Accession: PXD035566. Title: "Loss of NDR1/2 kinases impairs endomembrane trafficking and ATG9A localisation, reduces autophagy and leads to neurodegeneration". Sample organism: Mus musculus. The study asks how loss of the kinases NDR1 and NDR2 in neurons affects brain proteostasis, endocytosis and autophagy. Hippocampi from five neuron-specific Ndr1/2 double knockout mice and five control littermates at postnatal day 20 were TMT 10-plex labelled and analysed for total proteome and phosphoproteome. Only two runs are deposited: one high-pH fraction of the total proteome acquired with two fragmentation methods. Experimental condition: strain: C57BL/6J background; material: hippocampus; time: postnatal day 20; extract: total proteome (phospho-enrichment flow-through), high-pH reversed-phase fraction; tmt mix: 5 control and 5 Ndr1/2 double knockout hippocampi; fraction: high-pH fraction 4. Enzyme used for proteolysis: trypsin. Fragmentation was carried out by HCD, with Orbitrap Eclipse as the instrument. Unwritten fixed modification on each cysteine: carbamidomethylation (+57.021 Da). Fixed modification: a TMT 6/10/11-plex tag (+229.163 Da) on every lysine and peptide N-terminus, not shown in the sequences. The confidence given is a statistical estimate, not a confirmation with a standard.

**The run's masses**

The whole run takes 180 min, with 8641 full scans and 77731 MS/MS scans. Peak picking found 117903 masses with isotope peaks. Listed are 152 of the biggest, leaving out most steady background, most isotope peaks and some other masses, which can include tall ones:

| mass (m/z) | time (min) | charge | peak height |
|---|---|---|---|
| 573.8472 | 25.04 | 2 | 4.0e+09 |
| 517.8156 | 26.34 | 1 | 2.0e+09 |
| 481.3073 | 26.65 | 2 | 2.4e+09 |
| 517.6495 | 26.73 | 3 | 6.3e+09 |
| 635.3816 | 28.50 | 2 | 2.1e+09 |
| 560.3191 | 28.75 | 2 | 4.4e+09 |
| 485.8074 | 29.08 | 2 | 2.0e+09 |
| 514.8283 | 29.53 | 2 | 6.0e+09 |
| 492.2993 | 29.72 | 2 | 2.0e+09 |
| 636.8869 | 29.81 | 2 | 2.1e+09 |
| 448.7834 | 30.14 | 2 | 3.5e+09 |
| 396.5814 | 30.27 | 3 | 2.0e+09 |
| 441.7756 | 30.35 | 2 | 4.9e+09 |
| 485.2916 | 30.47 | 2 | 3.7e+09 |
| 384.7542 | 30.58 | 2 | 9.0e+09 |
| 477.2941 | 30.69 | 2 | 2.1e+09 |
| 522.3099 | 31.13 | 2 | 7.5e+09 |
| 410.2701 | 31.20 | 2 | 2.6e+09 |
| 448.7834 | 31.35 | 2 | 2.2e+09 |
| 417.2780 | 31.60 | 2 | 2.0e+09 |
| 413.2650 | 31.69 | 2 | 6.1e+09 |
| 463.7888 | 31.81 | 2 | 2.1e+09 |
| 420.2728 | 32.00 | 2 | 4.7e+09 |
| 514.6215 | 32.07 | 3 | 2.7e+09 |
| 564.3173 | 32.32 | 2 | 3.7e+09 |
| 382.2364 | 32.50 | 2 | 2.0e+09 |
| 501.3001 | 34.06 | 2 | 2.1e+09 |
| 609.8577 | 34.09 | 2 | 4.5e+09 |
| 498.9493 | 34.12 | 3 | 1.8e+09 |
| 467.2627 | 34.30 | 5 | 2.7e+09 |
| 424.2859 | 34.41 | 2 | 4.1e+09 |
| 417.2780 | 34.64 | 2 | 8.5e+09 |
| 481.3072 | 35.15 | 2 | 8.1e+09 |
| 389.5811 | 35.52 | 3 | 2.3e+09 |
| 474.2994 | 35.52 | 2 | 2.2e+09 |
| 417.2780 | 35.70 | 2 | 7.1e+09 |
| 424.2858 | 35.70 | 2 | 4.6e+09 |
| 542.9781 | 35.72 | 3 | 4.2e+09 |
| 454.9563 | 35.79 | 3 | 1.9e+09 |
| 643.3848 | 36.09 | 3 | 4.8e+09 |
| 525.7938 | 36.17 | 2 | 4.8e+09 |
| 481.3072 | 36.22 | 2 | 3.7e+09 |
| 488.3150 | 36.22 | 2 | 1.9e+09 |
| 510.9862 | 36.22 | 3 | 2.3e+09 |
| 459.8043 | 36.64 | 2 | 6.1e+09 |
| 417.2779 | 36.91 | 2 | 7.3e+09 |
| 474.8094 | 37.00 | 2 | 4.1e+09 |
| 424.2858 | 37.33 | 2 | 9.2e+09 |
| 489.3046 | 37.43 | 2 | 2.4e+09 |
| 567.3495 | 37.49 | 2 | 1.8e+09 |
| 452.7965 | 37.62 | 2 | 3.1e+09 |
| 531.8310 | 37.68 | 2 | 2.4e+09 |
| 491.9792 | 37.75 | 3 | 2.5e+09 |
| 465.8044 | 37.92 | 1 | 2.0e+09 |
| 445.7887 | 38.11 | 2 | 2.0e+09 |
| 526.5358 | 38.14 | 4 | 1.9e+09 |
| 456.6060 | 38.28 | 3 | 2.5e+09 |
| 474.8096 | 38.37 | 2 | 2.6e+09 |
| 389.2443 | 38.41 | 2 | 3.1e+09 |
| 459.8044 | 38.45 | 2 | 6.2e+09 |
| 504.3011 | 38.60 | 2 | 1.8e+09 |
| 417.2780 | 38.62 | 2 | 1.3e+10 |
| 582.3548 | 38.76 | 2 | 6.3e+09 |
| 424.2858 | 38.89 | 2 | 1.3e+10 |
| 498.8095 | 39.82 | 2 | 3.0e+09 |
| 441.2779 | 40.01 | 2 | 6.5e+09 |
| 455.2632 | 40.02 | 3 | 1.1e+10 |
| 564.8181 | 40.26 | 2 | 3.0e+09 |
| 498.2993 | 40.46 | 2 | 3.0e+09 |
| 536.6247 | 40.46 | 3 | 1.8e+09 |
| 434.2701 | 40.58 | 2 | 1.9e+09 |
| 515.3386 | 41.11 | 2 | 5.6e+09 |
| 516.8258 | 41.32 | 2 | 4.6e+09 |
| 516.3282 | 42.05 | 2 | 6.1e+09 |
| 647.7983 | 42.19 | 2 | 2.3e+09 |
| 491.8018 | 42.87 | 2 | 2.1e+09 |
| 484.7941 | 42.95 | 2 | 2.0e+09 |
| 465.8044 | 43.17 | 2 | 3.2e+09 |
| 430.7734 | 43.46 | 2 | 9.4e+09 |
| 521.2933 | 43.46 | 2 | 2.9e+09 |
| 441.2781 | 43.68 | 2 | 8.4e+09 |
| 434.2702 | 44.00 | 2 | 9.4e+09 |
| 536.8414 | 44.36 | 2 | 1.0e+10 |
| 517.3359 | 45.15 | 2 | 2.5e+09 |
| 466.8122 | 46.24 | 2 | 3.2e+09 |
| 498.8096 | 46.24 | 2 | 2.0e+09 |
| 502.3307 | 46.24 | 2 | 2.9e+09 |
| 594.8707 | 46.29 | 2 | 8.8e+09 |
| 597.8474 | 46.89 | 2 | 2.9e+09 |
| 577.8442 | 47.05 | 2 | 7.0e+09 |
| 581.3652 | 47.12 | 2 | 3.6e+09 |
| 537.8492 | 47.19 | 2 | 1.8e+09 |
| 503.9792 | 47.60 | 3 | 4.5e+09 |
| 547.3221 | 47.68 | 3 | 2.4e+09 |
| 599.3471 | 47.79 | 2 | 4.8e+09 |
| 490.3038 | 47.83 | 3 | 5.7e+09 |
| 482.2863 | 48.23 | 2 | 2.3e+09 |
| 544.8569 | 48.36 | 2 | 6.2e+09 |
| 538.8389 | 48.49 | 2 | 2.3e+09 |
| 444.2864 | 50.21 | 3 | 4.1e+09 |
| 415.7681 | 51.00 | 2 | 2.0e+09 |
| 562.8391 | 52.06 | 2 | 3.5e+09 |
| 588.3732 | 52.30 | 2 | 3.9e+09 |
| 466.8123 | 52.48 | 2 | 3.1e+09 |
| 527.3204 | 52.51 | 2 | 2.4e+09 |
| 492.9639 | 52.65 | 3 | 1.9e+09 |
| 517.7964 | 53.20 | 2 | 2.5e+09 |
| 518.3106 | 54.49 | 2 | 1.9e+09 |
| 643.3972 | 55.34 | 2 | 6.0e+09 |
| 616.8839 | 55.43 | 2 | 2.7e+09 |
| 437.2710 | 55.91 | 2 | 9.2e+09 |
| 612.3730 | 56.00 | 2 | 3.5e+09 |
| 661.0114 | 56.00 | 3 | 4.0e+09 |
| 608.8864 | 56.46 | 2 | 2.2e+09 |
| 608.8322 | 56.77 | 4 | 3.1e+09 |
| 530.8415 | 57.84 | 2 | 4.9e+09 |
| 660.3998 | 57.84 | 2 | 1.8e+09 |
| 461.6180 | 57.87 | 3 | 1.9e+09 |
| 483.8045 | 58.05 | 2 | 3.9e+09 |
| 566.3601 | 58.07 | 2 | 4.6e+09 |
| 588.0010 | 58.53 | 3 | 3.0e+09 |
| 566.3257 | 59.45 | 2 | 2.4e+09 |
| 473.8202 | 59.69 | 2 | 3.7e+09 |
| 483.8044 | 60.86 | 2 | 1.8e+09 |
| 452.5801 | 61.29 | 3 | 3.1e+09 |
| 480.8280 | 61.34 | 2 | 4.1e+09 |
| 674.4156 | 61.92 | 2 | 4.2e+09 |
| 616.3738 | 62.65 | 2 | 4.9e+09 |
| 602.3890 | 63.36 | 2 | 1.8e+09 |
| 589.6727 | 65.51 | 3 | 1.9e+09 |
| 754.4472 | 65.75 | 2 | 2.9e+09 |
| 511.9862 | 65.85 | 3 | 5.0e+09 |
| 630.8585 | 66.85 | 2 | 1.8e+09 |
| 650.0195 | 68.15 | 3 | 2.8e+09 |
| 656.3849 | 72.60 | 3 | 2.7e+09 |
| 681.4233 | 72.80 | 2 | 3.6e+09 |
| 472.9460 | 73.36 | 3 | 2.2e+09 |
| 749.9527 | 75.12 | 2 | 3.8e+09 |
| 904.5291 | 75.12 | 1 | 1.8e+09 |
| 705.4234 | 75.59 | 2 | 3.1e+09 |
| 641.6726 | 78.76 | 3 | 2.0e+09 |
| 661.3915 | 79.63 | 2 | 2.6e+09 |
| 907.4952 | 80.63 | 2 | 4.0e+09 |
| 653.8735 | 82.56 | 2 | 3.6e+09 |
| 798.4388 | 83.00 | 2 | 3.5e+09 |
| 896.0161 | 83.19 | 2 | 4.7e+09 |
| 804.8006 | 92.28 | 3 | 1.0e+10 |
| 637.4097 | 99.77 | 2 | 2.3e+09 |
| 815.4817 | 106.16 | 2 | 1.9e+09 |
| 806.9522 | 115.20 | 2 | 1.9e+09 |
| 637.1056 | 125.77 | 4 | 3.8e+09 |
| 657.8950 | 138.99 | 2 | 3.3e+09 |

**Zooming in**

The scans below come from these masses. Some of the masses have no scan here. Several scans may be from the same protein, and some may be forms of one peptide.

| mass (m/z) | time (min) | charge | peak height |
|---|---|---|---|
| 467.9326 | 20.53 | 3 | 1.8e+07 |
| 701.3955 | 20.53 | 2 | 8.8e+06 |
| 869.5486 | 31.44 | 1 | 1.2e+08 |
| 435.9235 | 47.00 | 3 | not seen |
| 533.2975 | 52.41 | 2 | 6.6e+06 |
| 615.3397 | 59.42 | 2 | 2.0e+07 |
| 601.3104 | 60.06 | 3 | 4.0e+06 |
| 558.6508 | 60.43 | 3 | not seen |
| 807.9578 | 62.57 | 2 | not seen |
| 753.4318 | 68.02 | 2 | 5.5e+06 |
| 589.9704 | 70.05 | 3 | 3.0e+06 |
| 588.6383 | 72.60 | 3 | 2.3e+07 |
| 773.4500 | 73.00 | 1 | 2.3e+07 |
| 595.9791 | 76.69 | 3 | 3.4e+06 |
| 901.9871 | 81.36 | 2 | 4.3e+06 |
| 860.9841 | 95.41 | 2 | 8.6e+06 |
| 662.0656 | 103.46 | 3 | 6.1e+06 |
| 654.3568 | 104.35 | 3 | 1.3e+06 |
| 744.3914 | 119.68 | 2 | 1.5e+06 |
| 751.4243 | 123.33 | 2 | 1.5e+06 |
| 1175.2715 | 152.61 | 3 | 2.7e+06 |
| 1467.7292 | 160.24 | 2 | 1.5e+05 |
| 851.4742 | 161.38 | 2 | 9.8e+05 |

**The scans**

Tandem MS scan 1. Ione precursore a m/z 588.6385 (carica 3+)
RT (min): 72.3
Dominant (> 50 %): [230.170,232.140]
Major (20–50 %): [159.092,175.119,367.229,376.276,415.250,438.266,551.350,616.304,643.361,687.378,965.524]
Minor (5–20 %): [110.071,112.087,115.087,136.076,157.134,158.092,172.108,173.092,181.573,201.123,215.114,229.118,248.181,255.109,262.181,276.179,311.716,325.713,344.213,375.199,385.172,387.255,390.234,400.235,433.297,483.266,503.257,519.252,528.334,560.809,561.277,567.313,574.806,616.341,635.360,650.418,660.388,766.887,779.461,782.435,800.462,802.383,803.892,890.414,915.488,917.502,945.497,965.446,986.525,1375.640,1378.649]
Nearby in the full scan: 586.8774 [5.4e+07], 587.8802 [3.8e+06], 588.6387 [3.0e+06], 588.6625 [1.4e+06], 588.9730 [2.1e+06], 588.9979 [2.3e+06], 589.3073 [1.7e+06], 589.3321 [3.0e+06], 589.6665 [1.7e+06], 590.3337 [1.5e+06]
Hits:
  GGAIDRYWPTADGR (very strong)
From: Spermine synthase (Sms, P97355)
Interpreted peaks:
232.140 → y2
230.170 → tag ion
616.304 → y6
159.092 → imm. W
175.119 → y1
643.361 → b5
415.250 → b3
782.435 → b6-NH3
766.887 → b12²⁺
158.092 → y1-NH3
136.076 → imm. Y
400.235 → b6²⁺
528.334 → b4
215.114 → y2-NH3
945.497 → b7-NH3
965.446 → y8
802.383 → y7
561.277 → y9²⁺
574.806 → b8²⁺
385.172 → int(PTAD)
519.252 → y5
201.123 → int(ID-CO)
387.255 → a3
229.118 → int(ID)
173.092 → int(TA)
344.213 → b2
112.087 → imm. R-NH3
Likely also present: HALVEADIAIQAER (3+), giving y3 375.199, b2 438.266, y4 503.257, b3 551.350, y5 616.341, b4 650.418, y6 687.378, b5 779.461, y7 800.462, y8 915.488, b7 965.524, y9 986.525

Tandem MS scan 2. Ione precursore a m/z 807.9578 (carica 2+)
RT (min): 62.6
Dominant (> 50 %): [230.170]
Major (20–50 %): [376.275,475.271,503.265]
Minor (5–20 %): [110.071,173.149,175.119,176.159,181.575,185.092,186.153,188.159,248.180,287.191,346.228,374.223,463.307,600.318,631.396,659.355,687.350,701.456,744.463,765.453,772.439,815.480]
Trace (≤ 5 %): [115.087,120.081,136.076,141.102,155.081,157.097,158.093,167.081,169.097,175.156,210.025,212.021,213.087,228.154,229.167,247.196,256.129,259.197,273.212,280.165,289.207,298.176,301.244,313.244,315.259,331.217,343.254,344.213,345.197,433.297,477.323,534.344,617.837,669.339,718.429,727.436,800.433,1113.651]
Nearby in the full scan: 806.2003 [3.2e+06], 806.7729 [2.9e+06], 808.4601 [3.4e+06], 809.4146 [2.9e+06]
Hits:
  GSEPSLPSPASK (very strong)
From: [F-actin]-monooxygenase MICAL3 (Mical3, Q8CJ19)
Interpreted peaks:
230.170 → tag ion
376.275 → y1
503.265 → b3
475.271 → a3
631.396 → y4
374.223 → b2
687.350 → b5
463.307 → y2
287.191 → b1
815.480 → y6
346.228 → a2
659.355 → a5
772.439 → a6
600.318 → b4
259.197 → a1
669.339 → b5-H2O
800.433 → b6
256.129 → int(SPA)
718.429 → y5
534.344 → y3
280.165 → int(PSL-H2O)
298.176 → int(PSL)

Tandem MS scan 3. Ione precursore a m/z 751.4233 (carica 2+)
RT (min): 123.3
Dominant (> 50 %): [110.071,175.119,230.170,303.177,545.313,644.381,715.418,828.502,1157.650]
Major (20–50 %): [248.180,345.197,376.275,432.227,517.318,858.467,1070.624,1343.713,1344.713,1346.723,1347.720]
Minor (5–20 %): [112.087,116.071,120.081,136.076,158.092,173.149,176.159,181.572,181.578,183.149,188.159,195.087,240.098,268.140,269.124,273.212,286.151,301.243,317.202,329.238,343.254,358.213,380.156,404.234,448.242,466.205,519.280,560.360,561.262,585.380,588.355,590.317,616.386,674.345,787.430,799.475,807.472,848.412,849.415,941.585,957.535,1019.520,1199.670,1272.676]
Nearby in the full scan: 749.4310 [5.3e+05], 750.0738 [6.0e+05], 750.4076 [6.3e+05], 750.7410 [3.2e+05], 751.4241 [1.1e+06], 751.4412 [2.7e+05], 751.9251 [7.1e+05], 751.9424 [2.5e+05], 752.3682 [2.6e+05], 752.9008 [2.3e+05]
Hits:
  DSLVALLEEQR (very strong)
From: [F-actin]-monooxygenase MICAL3 (Mical3, Q8CJ19)
Interpreted peaks:
230.170 → tag ion
715.418 → b5
644.381 → b4
303.177 → y2
828.502 → b6
1157.650 → y10
545.313 → b3
175.119 → y1
345.197 → b1
432.227 → b2
517.318 → a3
858.467 → y7
1070.624 → b8
404.234 → a2
957.535 → y8
941.585 → b7
286.151 → y2-NH3
158.092 → y1-NH3
787.430 → y6
616.386 → a4
317.202 → a1
674.345 → y5
561.262 → y4
1199.670 → b9
112.087 → imm. R-NH3

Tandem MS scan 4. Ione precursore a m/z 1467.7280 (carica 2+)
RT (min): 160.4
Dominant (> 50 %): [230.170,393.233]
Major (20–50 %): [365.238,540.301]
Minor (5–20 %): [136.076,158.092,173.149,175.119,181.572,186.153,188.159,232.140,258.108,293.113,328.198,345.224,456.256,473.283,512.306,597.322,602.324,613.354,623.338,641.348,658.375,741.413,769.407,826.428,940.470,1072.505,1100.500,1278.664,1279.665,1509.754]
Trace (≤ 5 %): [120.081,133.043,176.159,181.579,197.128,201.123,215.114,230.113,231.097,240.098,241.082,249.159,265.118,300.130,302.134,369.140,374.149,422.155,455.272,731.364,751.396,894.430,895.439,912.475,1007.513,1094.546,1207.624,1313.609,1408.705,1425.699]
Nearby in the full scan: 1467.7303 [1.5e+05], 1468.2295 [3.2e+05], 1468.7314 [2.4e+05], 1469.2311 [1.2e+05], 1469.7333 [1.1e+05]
Hits:
  YFTQGNCVNLTEALSLYEEQLGR (very strong)
From: Spermine synthase (Sms, P97355)
Interpreted peaks:
230.170 → tag ion
393.233 → b1
365.238 → a1
540.301 → b2
175.119 → y1
641.348 → b3
512.306 → a2
602.324 → y5
473.283 → y4
769.407 → b4
940.470 → b6
136.076 → imm. Y
293.113 → int(YE)
158.092 → y1-NH3
1072.505 → a7
1100.500 → b7
741.413 → a4
1279.665 → y11 isotope
826.428 → b5
258.108 → int(EQ)
456.256 → y4-NH3
1278.664 → y11
232.140 → y2
613.354 → a3
623.338 → b3-H2O
328.198 → y3-NH3
345.224 → y3
912.475 → a6
215.114 → y2-NH3
895.439 → y7 isotope
1313.609 → b9
422.155 → int(YEE)
894.430 → y7
455.272 → y4-H2O
302.134 → int(TEA)
231.097 → int(TE)
120.081 → imm. F
1094.546 → y9
374.149 → int(NCV)
201.123 → int(LS)
265.118 → int(YE-CO)
1207.624 → y10
230.113 → int(TQ)
133.043 → imm. C(cam)
240.098 → int(EQ-H2O)
1007.513 → y8
751.396 → b4-H2O
300.130 → int(QGN)
731.364 → y6

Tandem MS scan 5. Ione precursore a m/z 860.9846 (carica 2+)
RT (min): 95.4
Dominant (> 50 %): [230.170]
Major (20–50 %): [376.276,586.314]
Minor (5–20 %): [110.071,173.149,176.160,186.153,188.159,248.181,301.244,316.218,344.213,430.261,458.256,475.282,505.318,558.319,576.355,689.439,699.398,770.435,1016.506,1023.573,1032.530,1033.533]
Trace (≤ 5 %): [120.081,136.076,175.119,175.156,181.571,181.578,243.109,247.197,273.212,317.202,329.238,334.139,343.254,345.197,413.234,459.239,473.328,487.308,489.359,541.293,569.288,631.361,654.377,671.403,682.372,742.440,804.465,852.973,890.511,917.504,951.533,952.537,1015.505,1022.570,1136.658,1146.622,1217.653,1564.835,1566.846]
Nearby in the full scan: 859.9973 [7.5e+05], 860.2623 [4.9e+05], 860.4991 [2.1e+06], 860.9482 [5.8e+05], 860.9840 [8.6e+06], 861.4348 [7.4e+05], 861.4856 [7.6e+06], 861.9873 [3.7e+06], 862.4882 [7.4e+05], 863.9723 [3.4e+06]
Hits:
  NNQLAFDIAEK (very strong)
From: [F-actin]-monooxygenase MICAL3 (Mical3, Q8CJ19)
Interpreted peaks:
230.170 → tag ion
376.276 → y1
586.314 → b3
458.256 → b2
344.213 → b1
699.398 → b4
558.319 → a3
1032.530 → b7
505.318 → y2
689.439 → y4
770.435 → b5
576.355 → y3
430.261 → a2
316.218 → a1
671.403 → a4
120.081 → imm. F
1022.570 → y7
804.465 → y5
1015.505 → b7-NH3
951.533 → y6
569.288 → b3-NH3
243.109 → int(NQ)
917.504 → b6
334.139 → int(AFD)
487.308 → y2-H2O
742.440 → a5
682.372 → b4-NH3

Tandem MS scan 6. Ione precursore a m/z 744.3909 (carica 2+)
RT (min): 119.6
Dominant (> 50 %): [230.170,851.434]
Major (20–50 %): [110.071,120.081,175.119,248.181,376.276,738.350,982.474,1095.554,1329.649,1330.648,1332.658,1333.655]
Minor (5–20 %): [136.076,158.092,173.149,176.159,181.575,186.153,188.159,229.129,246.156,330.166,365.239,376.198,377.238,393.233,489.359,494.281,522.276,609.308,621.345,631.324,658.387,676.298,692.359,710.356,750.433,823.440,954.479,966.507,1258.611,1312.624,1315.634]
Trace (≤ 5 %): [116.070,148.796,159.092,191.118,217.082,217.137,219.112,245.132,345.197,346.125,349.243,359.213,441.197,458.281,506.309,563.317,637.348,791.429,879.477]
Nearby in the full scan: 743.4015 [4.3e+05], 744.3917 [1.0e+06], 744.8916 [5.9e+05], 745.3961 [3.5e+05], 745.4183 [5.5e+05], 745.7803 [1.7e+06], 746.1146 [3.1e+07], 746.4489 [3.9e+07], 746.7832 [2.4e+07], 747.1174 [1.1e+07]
Hits:
  YESELMIFAR (very strong)
From: [F-actin]-monooxygenase MICAL3 (Mical3, Q8CJ19)
Interpreted peaks:
230.170 → tag ion
851.434 → b5
982.474 → b6
738.350 → b4
175.119 → y1
1095.554 → b7
120.081 → imm. F
966.507 → y8
136.076 → imm. Y
750.433 → y6
522.276 → b2
365.239 → a1
376.198 → y3-NH3
393.233 → b1
158.092 → y1-NH3
710.356 → a4
229.129 → y2-NH3
246.156 → y2
330.166 → int(SEL)
823.440 → a5
954.479 → a6
494.281 → a2
609.308 → b3
506.309 → y4
346.125 → int(ESE)
879.477 → y7
637.348 → y5
217.137 → int(LM-CO)
245.132 → int(LM)
191.118 → int(FA-CO)
219.112 → int(FA)
217.082 → int(ES)

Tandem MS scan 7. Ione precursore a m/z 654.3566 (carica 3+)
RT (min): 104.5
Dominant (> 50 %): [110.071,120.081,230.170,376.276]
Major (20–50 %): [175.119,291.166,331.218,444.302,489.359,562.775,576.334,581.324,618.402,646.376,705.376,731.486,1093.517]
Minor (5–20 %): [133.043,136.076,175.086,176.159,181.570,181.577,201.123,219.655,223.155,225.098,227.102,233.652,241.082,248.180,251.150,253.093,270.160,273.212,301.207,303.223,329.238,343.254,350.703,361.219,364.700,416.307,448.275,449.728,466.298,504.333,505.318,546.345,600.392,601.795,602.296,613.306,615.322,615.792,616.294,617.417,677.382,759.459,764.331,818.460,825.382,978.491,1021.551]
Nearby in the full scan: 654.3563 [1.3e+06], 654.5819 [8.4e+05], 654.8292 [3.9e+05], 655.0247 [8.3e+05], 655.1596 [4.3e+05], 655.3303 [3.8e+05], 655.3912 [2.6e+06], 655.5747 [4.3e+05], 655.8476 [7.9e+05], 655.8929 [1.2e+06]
Hits:
  AFQELCDHLELK (very strong)
From: [F-actin]-monooxygenase MICAL3 (Mical3, Q8CJ19)
Interpreted peaks:
230.170 → tag ion
110.071 → imm. H
376.276 → y1
120.081 → imm. F
618.402 → y3
705.376 → b4
1093.517 → b7
489.359 → y2
731.486 → y4
576.334 → b3
301.207 → b1
818.460 → b5
448.275 → b2
677.382 → a4
225.098 → int(DH-CO)
273.212 → a1
616.294 → b8²⁺ isotope
251.150 → int(HL)
253.093 → int(DH)
615.792 → b8²⁺
978.491 → b6
600.392 → y3-H2O
133.043 → imm. C(cam)
223.155 → int(HL-CO)

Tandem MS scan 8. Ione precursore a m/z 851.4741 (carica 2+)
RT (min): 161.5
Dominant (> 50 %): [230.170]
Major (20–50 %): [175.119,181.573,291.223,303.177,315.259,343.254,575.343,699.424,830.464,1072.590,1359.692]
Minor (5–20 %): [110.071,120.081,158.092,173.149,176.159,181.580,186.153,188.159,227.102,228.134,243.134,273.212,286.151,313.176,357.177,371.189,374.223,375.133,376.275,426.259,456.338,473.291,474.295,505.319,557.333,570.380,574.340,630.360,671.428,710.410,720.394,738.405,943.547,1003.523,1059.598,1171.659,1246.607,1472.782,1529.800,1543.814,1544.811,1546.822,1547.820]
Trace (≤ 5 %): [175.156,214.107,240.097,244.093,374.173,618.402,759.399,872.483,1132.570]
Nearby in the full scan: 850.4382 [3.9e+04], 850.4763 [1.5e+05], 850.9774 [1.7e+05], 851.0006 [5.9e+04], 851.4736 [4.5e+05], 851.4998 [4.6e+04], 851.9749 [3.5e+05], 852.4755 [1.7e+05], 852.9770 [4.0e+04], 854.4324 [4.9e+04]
Hits:
  ILNEMLEVVEQR (very strong)
From: [F-actin]-monooxygenase MICAL3 (Mical3, Q8CJ19)
Interpreted peaks:
230.170 → tag ion
303.177 → y2
343.254 → b1
315.259 → a1
1072.590 → b7
699.424 → b4
830.464 → b5
1359.692 → y11
175.119 → y1
630.360 → y5
943.547 → b6
1003.523 → y8
1246.607 → y10
456.338 → b2
570.380 → b3
1171.659 → b8
243.134 → int(LE)
286.151 → y2-NH3
375.133 → int(NEM)
228.134 → int(LN)
158.092 → y1-NH3
671.428 → a4
357.177 → int(LNE)
374.173 → int(EML)
759.399 → y6
1132.570 → y9
872.483 → y7
244.093 → int(NE)

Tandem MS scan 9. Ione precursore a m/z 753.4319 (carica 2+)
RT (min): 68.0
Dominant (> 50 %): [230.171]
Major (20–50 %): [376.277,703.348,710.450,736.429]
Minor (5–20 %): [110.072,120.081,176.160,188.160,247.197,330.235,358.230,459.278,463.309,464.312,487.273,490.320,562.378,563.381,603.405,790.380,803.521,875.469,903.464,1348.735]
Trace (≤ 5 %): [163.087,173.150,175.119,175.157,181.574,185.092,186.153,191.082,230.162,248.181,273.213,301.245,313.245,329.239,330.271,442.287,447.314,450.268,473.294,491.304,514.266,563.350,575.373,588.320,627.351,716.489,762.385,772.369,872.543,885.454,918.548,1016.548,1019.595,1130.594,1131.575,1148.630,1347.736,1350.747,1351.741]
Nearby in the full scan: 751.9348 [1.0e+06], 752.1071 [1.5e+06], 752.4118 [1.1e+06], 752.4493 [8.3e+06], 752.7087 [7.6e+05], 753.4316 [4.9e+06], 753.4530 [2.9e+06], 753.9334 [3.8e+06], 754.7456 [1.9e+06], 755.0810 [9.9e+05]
Hits:
  QETDSLLNK (very strong)
From: Spermine synthase (Sms, P97355)
Interpreted peaks:
230.171 → tag ion
376.277 → y1
703.348 → b4
790.380 → b5
358.230 → b1
330.235 → a1
490.320 → y2
487.273 → b2
903.464 → b6
803.521 → y5
875.469 → a6
603.405 → y3
459.278 → a2
1016.548 → b7
885.454 → b6-H2O
772.369 → b5-H2O
1130.594 → b8
588.320 → b3
716.489 → y4
762.385 → a5
1019.595 → y7
473.294 → y2-NH3
1148.630 → y8
918.548 → y6

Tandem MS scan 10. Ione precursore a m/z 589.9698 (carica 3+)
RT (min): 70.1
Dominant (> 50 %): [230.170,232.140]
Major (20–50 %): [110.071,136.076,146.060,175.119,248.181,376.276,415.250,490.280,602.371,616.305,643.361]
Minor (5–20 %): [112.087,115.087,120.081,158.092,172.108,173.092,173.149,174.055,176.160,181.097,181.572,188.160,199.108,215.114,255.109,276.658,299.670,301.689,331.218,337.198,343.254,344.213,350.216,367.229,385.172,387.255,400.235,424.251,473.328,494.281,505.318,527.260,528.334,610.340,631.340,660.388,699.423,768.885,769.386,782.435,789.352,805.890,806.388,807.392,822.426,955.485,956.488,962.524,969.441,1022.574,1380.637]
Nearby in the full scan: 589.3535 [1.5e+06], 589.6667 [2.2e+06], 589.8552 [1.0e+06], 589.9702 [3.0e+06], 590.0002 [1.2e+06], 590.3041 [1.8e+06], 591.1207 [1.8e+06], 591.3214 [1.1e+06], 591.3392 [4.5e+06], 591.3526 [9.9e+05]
Compared with scan 1, the neutral mass is about 3.99 Da heavier. Shared peaks include that scan's b2, b3, b4, b5, b6²⁺, y1, y2 and y6. Shifted by that mass, divided by the ion's charge: scan 1's b12²⁺ to 768.885, y8 to 969.441.
Hits:
  GGAIDRYW[Trp->Kynurenin]PTADGR (strong)
From: Spermine synthase (Sms, P97355)
Interpreted peaks:
232.140 → y2
230.170 → tag ion
136.076 → imm. Y
616.305 → y6
415.250 → b3
643.361 → b5
175.119 → y1
158.092 → y1-NH3
215.114 → y2-NH3
528.334 → b4
782.435 → b6-NH3
789.352 → y7-NH3
387.255 → a3
344.213 → b2
400.235 → b6²⁺
112.087 → imm. R-NH3
962.524 → b7
768.885 → b12²⁺
969.441 → y8
385.172 → int(PTAD)

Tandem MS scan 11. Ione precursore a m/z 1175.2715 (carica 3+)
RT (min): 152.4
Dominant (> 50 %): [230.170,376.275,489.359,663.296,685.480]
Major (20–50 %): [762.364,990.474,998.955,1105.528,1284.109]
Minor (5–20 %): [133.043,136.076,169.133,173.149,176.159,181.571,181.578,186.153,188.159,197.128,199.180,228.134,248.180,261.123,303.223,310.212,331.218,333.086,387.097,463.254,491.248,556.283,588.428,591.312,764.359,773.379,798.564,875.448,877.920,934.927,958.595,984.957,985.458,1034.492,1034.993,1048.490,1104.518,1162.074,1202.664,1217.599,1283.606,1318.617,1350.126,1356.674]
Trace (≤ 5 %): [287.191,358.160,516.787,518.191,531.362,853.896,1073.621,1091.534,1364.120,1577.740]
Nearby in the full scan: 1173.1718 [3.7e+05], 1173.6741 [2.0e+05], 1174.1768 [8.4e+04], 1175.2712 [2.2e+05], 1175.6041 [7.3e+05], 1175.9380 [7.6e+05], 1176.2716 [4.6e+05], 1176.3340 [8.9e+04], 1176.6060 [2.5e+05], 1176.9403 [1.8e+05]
Hits:
  TCGDVLDNLRGDCYQVLIEDCIPVLK (very strong)
From: Spermine synthase (Sms, P97355)
Interpreted peaks:
685.480 → y4
230.170 → tag ion
376.275 → y1
663.296 → b4
489.359 → y2
990.474 → b7
998.955 → b15²⁺
762.364 → b5
331.218 → b1
169.133 → int(PV-CO)
1048.490 → b16²⁺
773.379 → b12²⁺
197.128 → int(PV)
875.448 → b6
303.223 → a1
333.086 → int(CGD)
136.076 → imm. Y
1104.518 → b8
588.428 → y3
1217.599 → b9
491.248 → b2
133.043 → imm. C(cam)
1283.606 → b20²⁺
958.595 → y6
934.927 → b14²⁺
798.564 → y5
1356.674 → b10-NH3
228.134 → int(NL)
310.212 → int(IPV)
463.254 → a2
1202.664 → y8
1073.621 → y7
358.160 → int(IED)
518.191 → int(IEDC)

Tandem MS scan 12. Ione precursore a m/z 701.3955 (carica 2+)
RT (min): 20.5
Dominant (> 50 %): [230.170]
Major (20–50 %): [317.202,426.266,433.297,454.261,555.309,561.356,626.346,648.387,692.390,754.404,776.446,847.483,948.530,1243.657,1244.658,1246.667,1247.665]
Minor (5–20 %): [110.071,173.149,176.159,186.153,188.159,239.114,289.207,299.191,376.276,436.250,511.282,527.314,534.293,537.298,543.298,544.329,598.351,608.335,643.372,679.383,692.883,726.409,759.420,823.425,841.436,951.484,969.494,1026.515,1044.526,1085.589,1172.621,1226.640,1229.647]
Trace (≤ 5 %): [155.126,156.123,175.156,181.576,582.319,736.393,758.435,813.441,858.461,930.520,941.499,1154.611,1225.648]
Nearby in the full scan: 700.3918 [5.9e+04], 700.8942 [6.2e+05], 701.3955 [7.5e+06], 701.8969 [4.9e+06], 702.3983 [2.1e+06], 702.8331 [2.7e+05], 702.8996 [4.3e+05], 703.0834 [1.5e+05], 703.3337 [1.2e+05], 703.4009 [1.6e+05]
Hits:
  SHTAQSQGK (very strong)
From: [F-actin]-monooxygenase MICAL3 (Mical3, Q8CJ19)
Interpreted peaks:
230.170 → tag ion
648.387 → y4
847.483 → y6
948.530 → y7
317.202 → b1
433.297 → y2
454.261 → b2
754.404 → b5
555.309 → b3
626.346 → b4
776.446 → y5
426.266 → a2
692.390 → parent-H2O²⁺
561.356 → y3
1085.589 → y8
289.207 → a1
376.276 → y1
110.071 → imm. H
759.420 → y5-NH3
527.314 → a3
969.494 → b7
692.883 → parent-NH3²⁺
726.409 → a5
841.436 → b6
239.114 → int(HT)
823.425 → b6-H2O
608.335 → b4-H2O
598.351 → a4
537.298 → b3-H2O
436.250 → b2-H2O
544.329 → y3-NH3
543.298 → y8²⁺
1026.515 → b8
534.293 → y8-H2O²⁺
951.484 → b7-H2O
758.435 → y5-H2O
941.499 → a7
930.520 → y7-H2O
813.441 → a6
736.393 → b5-H2O

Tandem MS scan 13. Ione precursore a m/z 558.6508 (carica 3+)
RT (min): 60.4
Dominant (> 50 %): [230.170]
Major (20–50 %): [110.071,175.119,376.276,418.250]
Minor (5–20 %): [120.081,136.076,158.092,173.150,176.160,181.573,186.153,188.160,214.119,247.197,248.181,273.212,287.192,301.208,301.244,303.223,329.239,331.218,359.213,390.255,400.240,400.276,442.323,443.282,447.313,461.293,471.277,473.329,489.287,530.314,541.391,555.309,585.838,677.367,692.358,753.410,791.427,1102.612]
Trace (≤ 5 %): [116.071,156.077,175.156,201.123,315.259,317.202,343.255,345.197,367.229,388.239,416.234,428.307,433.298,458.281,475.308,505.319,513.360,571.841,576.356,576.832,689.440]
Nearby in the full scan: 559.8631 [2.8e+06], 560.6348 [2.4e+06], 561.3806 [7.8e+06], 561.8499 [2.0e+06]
Hits:
  GERPTLVSTLTDR (strong)
From: [F-actin]-monooxygenase MICAL3 (Mical3, Q8CJ19)
Interpreted peaks:
230.170 → tag ion
175.119 → y1
692.358 → y6
555.309 → b3-NH3
585.838 → b9²⁺
287.192 → b1
1102.612 → y10
158.092 → y1-NH3
753.410 → b5-NH3
791.427 → y7
388.239 → a2
416.234 → b2
576.832 → b9-H2O²⁺

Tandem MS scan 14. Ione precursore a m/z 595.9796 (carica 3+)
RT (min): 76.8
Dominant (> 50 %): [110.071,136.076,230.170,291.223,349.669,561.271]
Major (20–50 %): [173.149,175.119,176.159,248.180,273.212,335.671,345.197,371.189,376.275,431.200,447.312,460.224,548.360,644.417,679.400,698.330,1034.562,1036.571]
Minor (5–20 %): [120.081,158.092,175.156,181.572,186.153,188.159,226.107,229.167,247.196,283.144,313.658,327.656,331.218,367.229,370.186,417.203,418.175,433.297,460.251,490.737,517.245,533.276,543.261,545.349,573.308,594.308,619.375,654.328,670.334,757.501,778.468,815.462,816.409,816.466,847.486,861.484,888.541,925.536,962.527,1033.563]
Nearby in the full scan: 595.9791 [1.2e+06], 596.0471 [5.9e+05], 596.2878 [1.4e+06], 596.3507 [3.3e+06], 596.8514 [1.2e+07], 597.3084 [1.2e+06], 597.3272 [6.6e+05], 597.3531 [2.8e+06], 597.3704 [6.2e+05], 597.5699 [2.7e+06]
Hits:
  DDTHYFVMTAK (very strong)
From: [F-actin]-monooxygenase MICAL3 (Mical3, Q8CJ19)
Interpreted peaks:
230.170 → tag ion
110.071 → imm. H
561.271 → b3
349.669 → b4²⁺
136.076 → imm. Y
376.275 → y1
698.330 → b4
460.224 → b2
679.400 → y4
548.360 → y3
345.197 → b1
431.200 → b5²⁺
447.312 → y2
670.334 → a4
120.081 → imm. F
778.468 → y5
543.261 → b3-H2O
533.276 → a3
925.536 → y6

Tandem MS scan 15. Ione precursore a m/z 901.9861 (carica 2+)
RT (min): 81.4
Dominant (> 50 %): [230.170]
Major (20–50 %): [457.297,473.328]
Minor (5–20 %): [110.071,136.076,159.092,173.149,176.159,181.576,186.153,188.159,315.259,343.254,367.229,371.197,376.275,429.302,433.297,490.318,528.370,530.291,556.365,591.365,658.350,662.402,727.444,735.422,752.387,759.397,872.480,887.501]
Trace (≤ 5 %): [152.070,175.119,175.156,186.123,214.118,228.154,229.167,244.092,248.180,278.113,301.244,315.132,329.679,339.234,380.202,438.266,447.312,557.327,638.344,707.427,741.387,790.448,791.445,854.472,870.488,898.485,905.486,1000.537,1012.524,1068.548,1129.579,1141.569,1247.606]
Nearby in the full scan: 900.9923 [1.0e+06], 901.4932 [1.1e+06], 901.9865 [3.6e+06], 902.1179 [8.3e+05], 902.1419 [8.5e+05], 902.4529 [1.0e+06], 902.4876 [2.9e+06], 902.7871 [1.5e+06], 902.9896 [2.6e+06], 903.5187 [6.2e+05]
Hits:
  LSAYAYDIEDGK (weak)
From: [F-actin]-monooxygenase MICAL3 (Mical3, Q8CJ19), if the peptide is right
Interpreted peaks:
230.170 → tag ion
473.328 → a3
376.275 → y1
343.254 → b1
315.259 → a1
735.422 → b5
136.076 → imm. Y
433.297 → y2
707.427 → a5
1068.548 → y7
898.485 → b6
790.448 → y5
870.488 → a6
Likely also present: HYQTIQEAGDWCVPSTEPK (3+), giving b2 530.291, b3 658.350, b4 759.397, b5 872.480, y6 887.501, b6 1000.537, b7 1129.579

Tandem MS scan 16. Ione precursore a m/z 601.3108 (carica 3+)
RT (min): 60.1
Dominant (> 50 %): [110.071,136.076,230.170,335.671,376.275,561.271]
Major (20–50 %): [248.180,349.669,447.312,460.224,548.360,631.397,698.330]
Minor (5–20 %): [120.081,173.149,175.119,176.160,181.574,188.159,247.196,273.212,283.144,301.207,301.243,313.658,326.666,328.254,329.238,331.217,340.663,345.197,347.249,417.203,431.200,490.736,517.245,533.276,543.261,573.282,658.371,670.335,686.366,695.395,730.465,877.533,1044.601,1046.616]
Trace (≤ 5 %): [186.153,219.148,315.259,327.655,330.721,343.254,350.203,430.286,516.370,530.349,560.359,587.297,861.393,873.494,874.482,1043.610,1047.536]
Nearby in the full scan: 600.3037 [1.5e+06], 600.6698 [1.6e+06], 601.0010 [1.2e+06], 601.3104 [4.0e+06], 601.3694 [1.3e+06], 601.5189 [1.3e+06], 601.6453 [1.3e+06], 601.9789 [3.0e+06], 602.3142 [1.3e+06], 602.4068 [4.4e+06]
Against scan 14, this peptide measures about 15.99 Da heavier. The peaks in common include scan 14's b2, b3, b4, b4²⁺, b5²⁺, y1, y2 and y3. Moved by the same mass: that scan's y4 to 695.395.
Hits:
  DDTHYFVM[Oxidation]TAK (very strong)
From: [F-actin]-monooxygenase MICAL3 (Mical3, Q8CJ19)
Interpreted peaks:
230.170 → tag ion
110.071 → imm. H
561.271 → b3
136.076 → imm. Y
376.275 → y1
349.669 → b4²⁺
460.224 → b2
698.330 → b4
631.397 → y4-CH4SO
447.312 → y2
548.360 → y3
670.335 → a4
345.197 → b1
730.465 → y5-CH4SO
431.200 → b5²⁺
120.081 → imm. F
543.261 → b3-H2O
533.276 → a3
877.533 → y6-CH4SO
695.395 → y4
340.663 → b4-H2O²⁺
430.286 → y2-NH3
530.349 → y3-H2O
861.393 → b5

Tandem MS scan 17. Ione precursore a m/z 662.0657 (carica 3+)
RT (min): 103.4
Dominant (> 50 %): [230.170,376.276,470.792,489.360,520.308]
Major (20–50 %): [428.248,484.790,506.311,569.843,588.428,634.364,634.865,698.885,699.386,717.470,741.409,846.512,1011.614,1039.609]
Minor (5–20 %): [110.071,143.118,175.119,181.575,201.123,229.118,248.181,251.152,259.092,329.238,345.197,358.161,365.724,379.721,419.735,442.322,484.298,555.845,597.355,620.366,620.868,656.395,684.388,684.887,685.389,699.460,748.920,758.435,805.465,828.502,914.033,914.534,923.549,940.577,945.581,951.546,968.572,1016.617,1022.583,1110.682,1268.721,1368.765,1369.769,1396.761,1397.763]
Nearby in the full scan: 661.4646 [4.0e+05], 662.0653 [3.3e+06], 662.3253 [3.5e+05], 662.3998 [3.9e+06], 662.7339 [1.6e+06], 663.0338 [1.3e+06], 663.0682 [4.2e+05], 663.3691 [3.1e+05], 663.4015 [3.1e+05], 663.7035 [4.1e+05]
Hits:
  DRLSGPLAVEEVLK (very strong)
From: [F-actin]-monooxygenase MICAL3 (Mical3, Q8CJ19)
Interpreted peaks:
376.276 → y1
489.360 → y2
520.308 → b8²⁺
230.170 → tag ion
484.790 → b7²⁺
634.865 → b10²⁺ isotope
588.428 → y3
699.386 → b11²⁺ isotope
846.512 → y5
634.364 → b10²⁺
717.470 → y4
741.409 → b5-NH3
1039.609 → b8
698.885 → b11²⁺
428.248 → b6²⁺
569.843 → b9²⁺
1011.614 → a8
940.577 → a7
968.572 → b7
945.581 → y6
1397.763 → b11 isotope
379.721 → b5²⁺
229.118 → int(VE)
419.735 → b6-NH3²⁺
201.123 → int(LS)
259.092 → int(EE)
828.502 → y5-H2O
1396.761 → b11
251.152 → b2²⁺
345.197 → b1
358.161 → int(VEE)
951.546 → b7-NH3
1022.583 → b8-NH3
1369.769 → a11 isotope
758.435 → b5
699.460 → y4-H2O
1368.765 → a11
1016.617 → y7
684.388 → b4-NH3
597.355 → b3-NH3
656.395 → parent-NH3³⁺

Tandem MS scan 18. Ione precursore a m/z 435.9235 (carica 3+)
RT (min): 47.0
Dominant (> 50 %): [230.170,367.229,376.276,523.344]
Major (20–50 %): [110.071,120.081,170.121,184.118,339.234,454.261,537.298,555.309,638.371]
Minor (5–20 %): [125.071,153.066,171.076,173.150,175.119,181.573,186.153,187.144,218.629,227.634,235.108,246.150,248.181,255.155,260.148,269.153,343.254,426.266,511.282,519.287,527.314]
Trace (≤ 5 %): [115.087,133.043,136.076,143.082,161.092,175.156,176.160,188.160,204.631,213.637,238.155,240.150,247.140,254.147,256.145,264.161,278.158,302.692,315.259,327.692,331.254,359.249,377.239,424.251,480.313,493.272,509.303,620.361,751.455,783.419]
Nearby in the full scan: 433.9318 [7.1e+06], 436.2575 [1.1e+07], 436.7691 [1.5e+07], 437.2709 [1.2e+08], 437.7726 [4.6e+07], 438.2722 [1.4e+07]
Hits:
  HSTLDFK (very strong)
From: Spermine synthase (Sms, P97355)
Interpreted peaks:
230.170 → tag ion
376.276 → y1
367.229 → b1
523.344 → y2
454.261 → b2
120.081 → imm. F
638.371 → y3
184.118 → b1²⁺
339.234 → a1
110.071 → imm. H
555.309 → b3
537.298 → b3-H2O
218.629 → b2-H2O²⁺
269.153 → b3-H2O²⁺
527.314 → a3
227.634 → b2²⁺
426.266 → a2
783.419 → b5
620.361 → y3-H2O
751.455 → y4
278.158 → b3²⁺
359.249 → y1-NH3

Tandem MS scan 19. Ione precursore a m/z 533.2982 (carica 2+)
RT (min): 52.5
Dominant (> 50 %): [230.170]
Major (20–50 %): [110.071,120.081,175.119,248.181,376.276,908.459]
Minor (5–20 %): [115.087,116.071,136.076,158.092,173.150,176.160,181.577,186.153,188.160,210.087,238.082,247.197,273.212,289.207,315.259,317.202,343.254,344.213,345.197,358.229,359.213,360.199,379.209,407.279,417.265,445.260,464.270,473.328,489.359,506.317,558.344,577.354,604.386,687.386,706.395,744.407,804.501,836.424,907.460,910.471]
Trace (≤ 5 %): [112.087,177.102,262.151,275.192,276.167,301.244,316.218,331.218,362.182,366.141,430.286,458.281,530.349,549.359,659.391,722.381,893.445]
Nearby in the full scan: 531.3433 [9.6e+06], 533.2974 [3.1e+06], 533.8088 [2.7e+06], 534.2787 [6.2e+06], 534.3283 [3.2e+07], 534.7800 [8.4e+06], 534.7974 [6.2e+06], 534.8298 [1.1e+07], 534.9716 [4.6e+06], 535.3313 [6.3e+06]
Hits:
  NTLEGFR (strong)
From: [F-actin]-monooxygenase MICAL3 (Mical3, Q8CJ19) (or a close relative)
Interpreted peaks:
230.170 → tag ion
175.119 → y1
120.081 → imm. F
445.260 → b2
158.092 → y1-NH3
379.209 → y3
744.407 → b5
687.386 → b4
558.344 → b3
344.213 → b1
417.265 → a2
112.087 → imm. R-NH3
722.381 → y6
659.391 → a4
530.349 → a3
316.218 → a1
362.182 → y3-NH3

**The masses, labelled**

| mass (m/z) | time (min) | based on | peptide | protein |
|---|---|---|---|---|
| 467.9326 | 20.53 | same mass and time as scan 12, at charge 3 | SHTAQSQGK | Mical3 |
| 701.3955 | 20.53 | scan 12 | SHTAQSQGK | Mical3 |
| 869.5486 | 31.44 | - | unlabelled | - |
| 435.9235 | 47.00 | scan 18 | HSTLDFK | Sms |
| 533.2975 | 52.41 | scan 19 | NTLEGFR | Mical3 (or a close relative) |
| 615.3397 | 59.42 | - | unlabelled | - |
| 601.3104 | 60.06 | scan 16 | DDTHYFVM[Oxidation]TAK | Mical3 |
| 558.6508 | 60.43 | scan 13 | GERPTLVSTLTDR | Mical3 |
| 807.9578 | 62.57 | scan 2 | GSEPSLPSPASK | Mical3 |
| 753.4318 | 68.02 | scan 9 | QETDSLLNK | Sms |
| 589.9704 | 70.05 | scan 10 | GGAIDRYW[Trp->Kynurenin]PTADGR | Sms |
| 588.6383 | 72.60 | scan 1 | GGAIDRYWPTADGR | Sms |
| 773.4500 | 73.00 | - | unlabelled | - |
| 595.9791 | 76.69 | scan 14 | DDTHYFVMTAK | Mical3 |
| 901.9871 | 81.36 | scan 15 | LSAYAYDIEDGK (uncertain) | Mical3, if the peptide is right |
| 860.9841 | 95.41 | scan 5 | NNQLAFDIAEK | Mical3 |
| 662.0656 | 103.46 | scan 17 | DRLSGPLAVEEVLK | Mical3 |
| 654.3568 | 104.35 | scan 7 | AFQELCDHLELK | Mical3 |
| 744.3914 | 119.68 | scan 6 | YESELMIFAR | Mical3 |
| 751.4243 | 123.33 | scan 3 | DSLVALLEEQR | Mical3 |
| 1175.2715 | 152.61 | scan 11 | TCGDVLDNLRGDCYQVLIEDCIPVLK | Sms |
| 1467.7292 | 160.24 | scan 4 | YFTQGNCVNLTEALSLYEEQLGR | Sms |
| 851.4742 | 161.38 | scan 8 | ILNEMLEVVEQR | Mical3 |

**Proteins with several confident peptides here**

- Scans 1, 4, 9, 10, 11 and 18: 5 peptides of Spermine synthase (Sms, P97355). These scans cover residues 6-12, 84-92, 117-130, 236-261 and 312-334 of its 366 residues.
- Scans 2, 3, 5, 6, 7, 8, 12, 13, 14, 16, 17 and 19: 11 peptides of [F-actin]-monooxygenase MICAL3 (Mical3, Q8CJ19). These scans cover residues 31-42, 227-233, 294-304, 578-588, 698-710, 1304-1317, 1346-1357, 1626-1634, 1901-1910 and 1947-1969 of its 1993 residues. 1 of the peptides could also come from a close relative. Scan 15 may belong here too.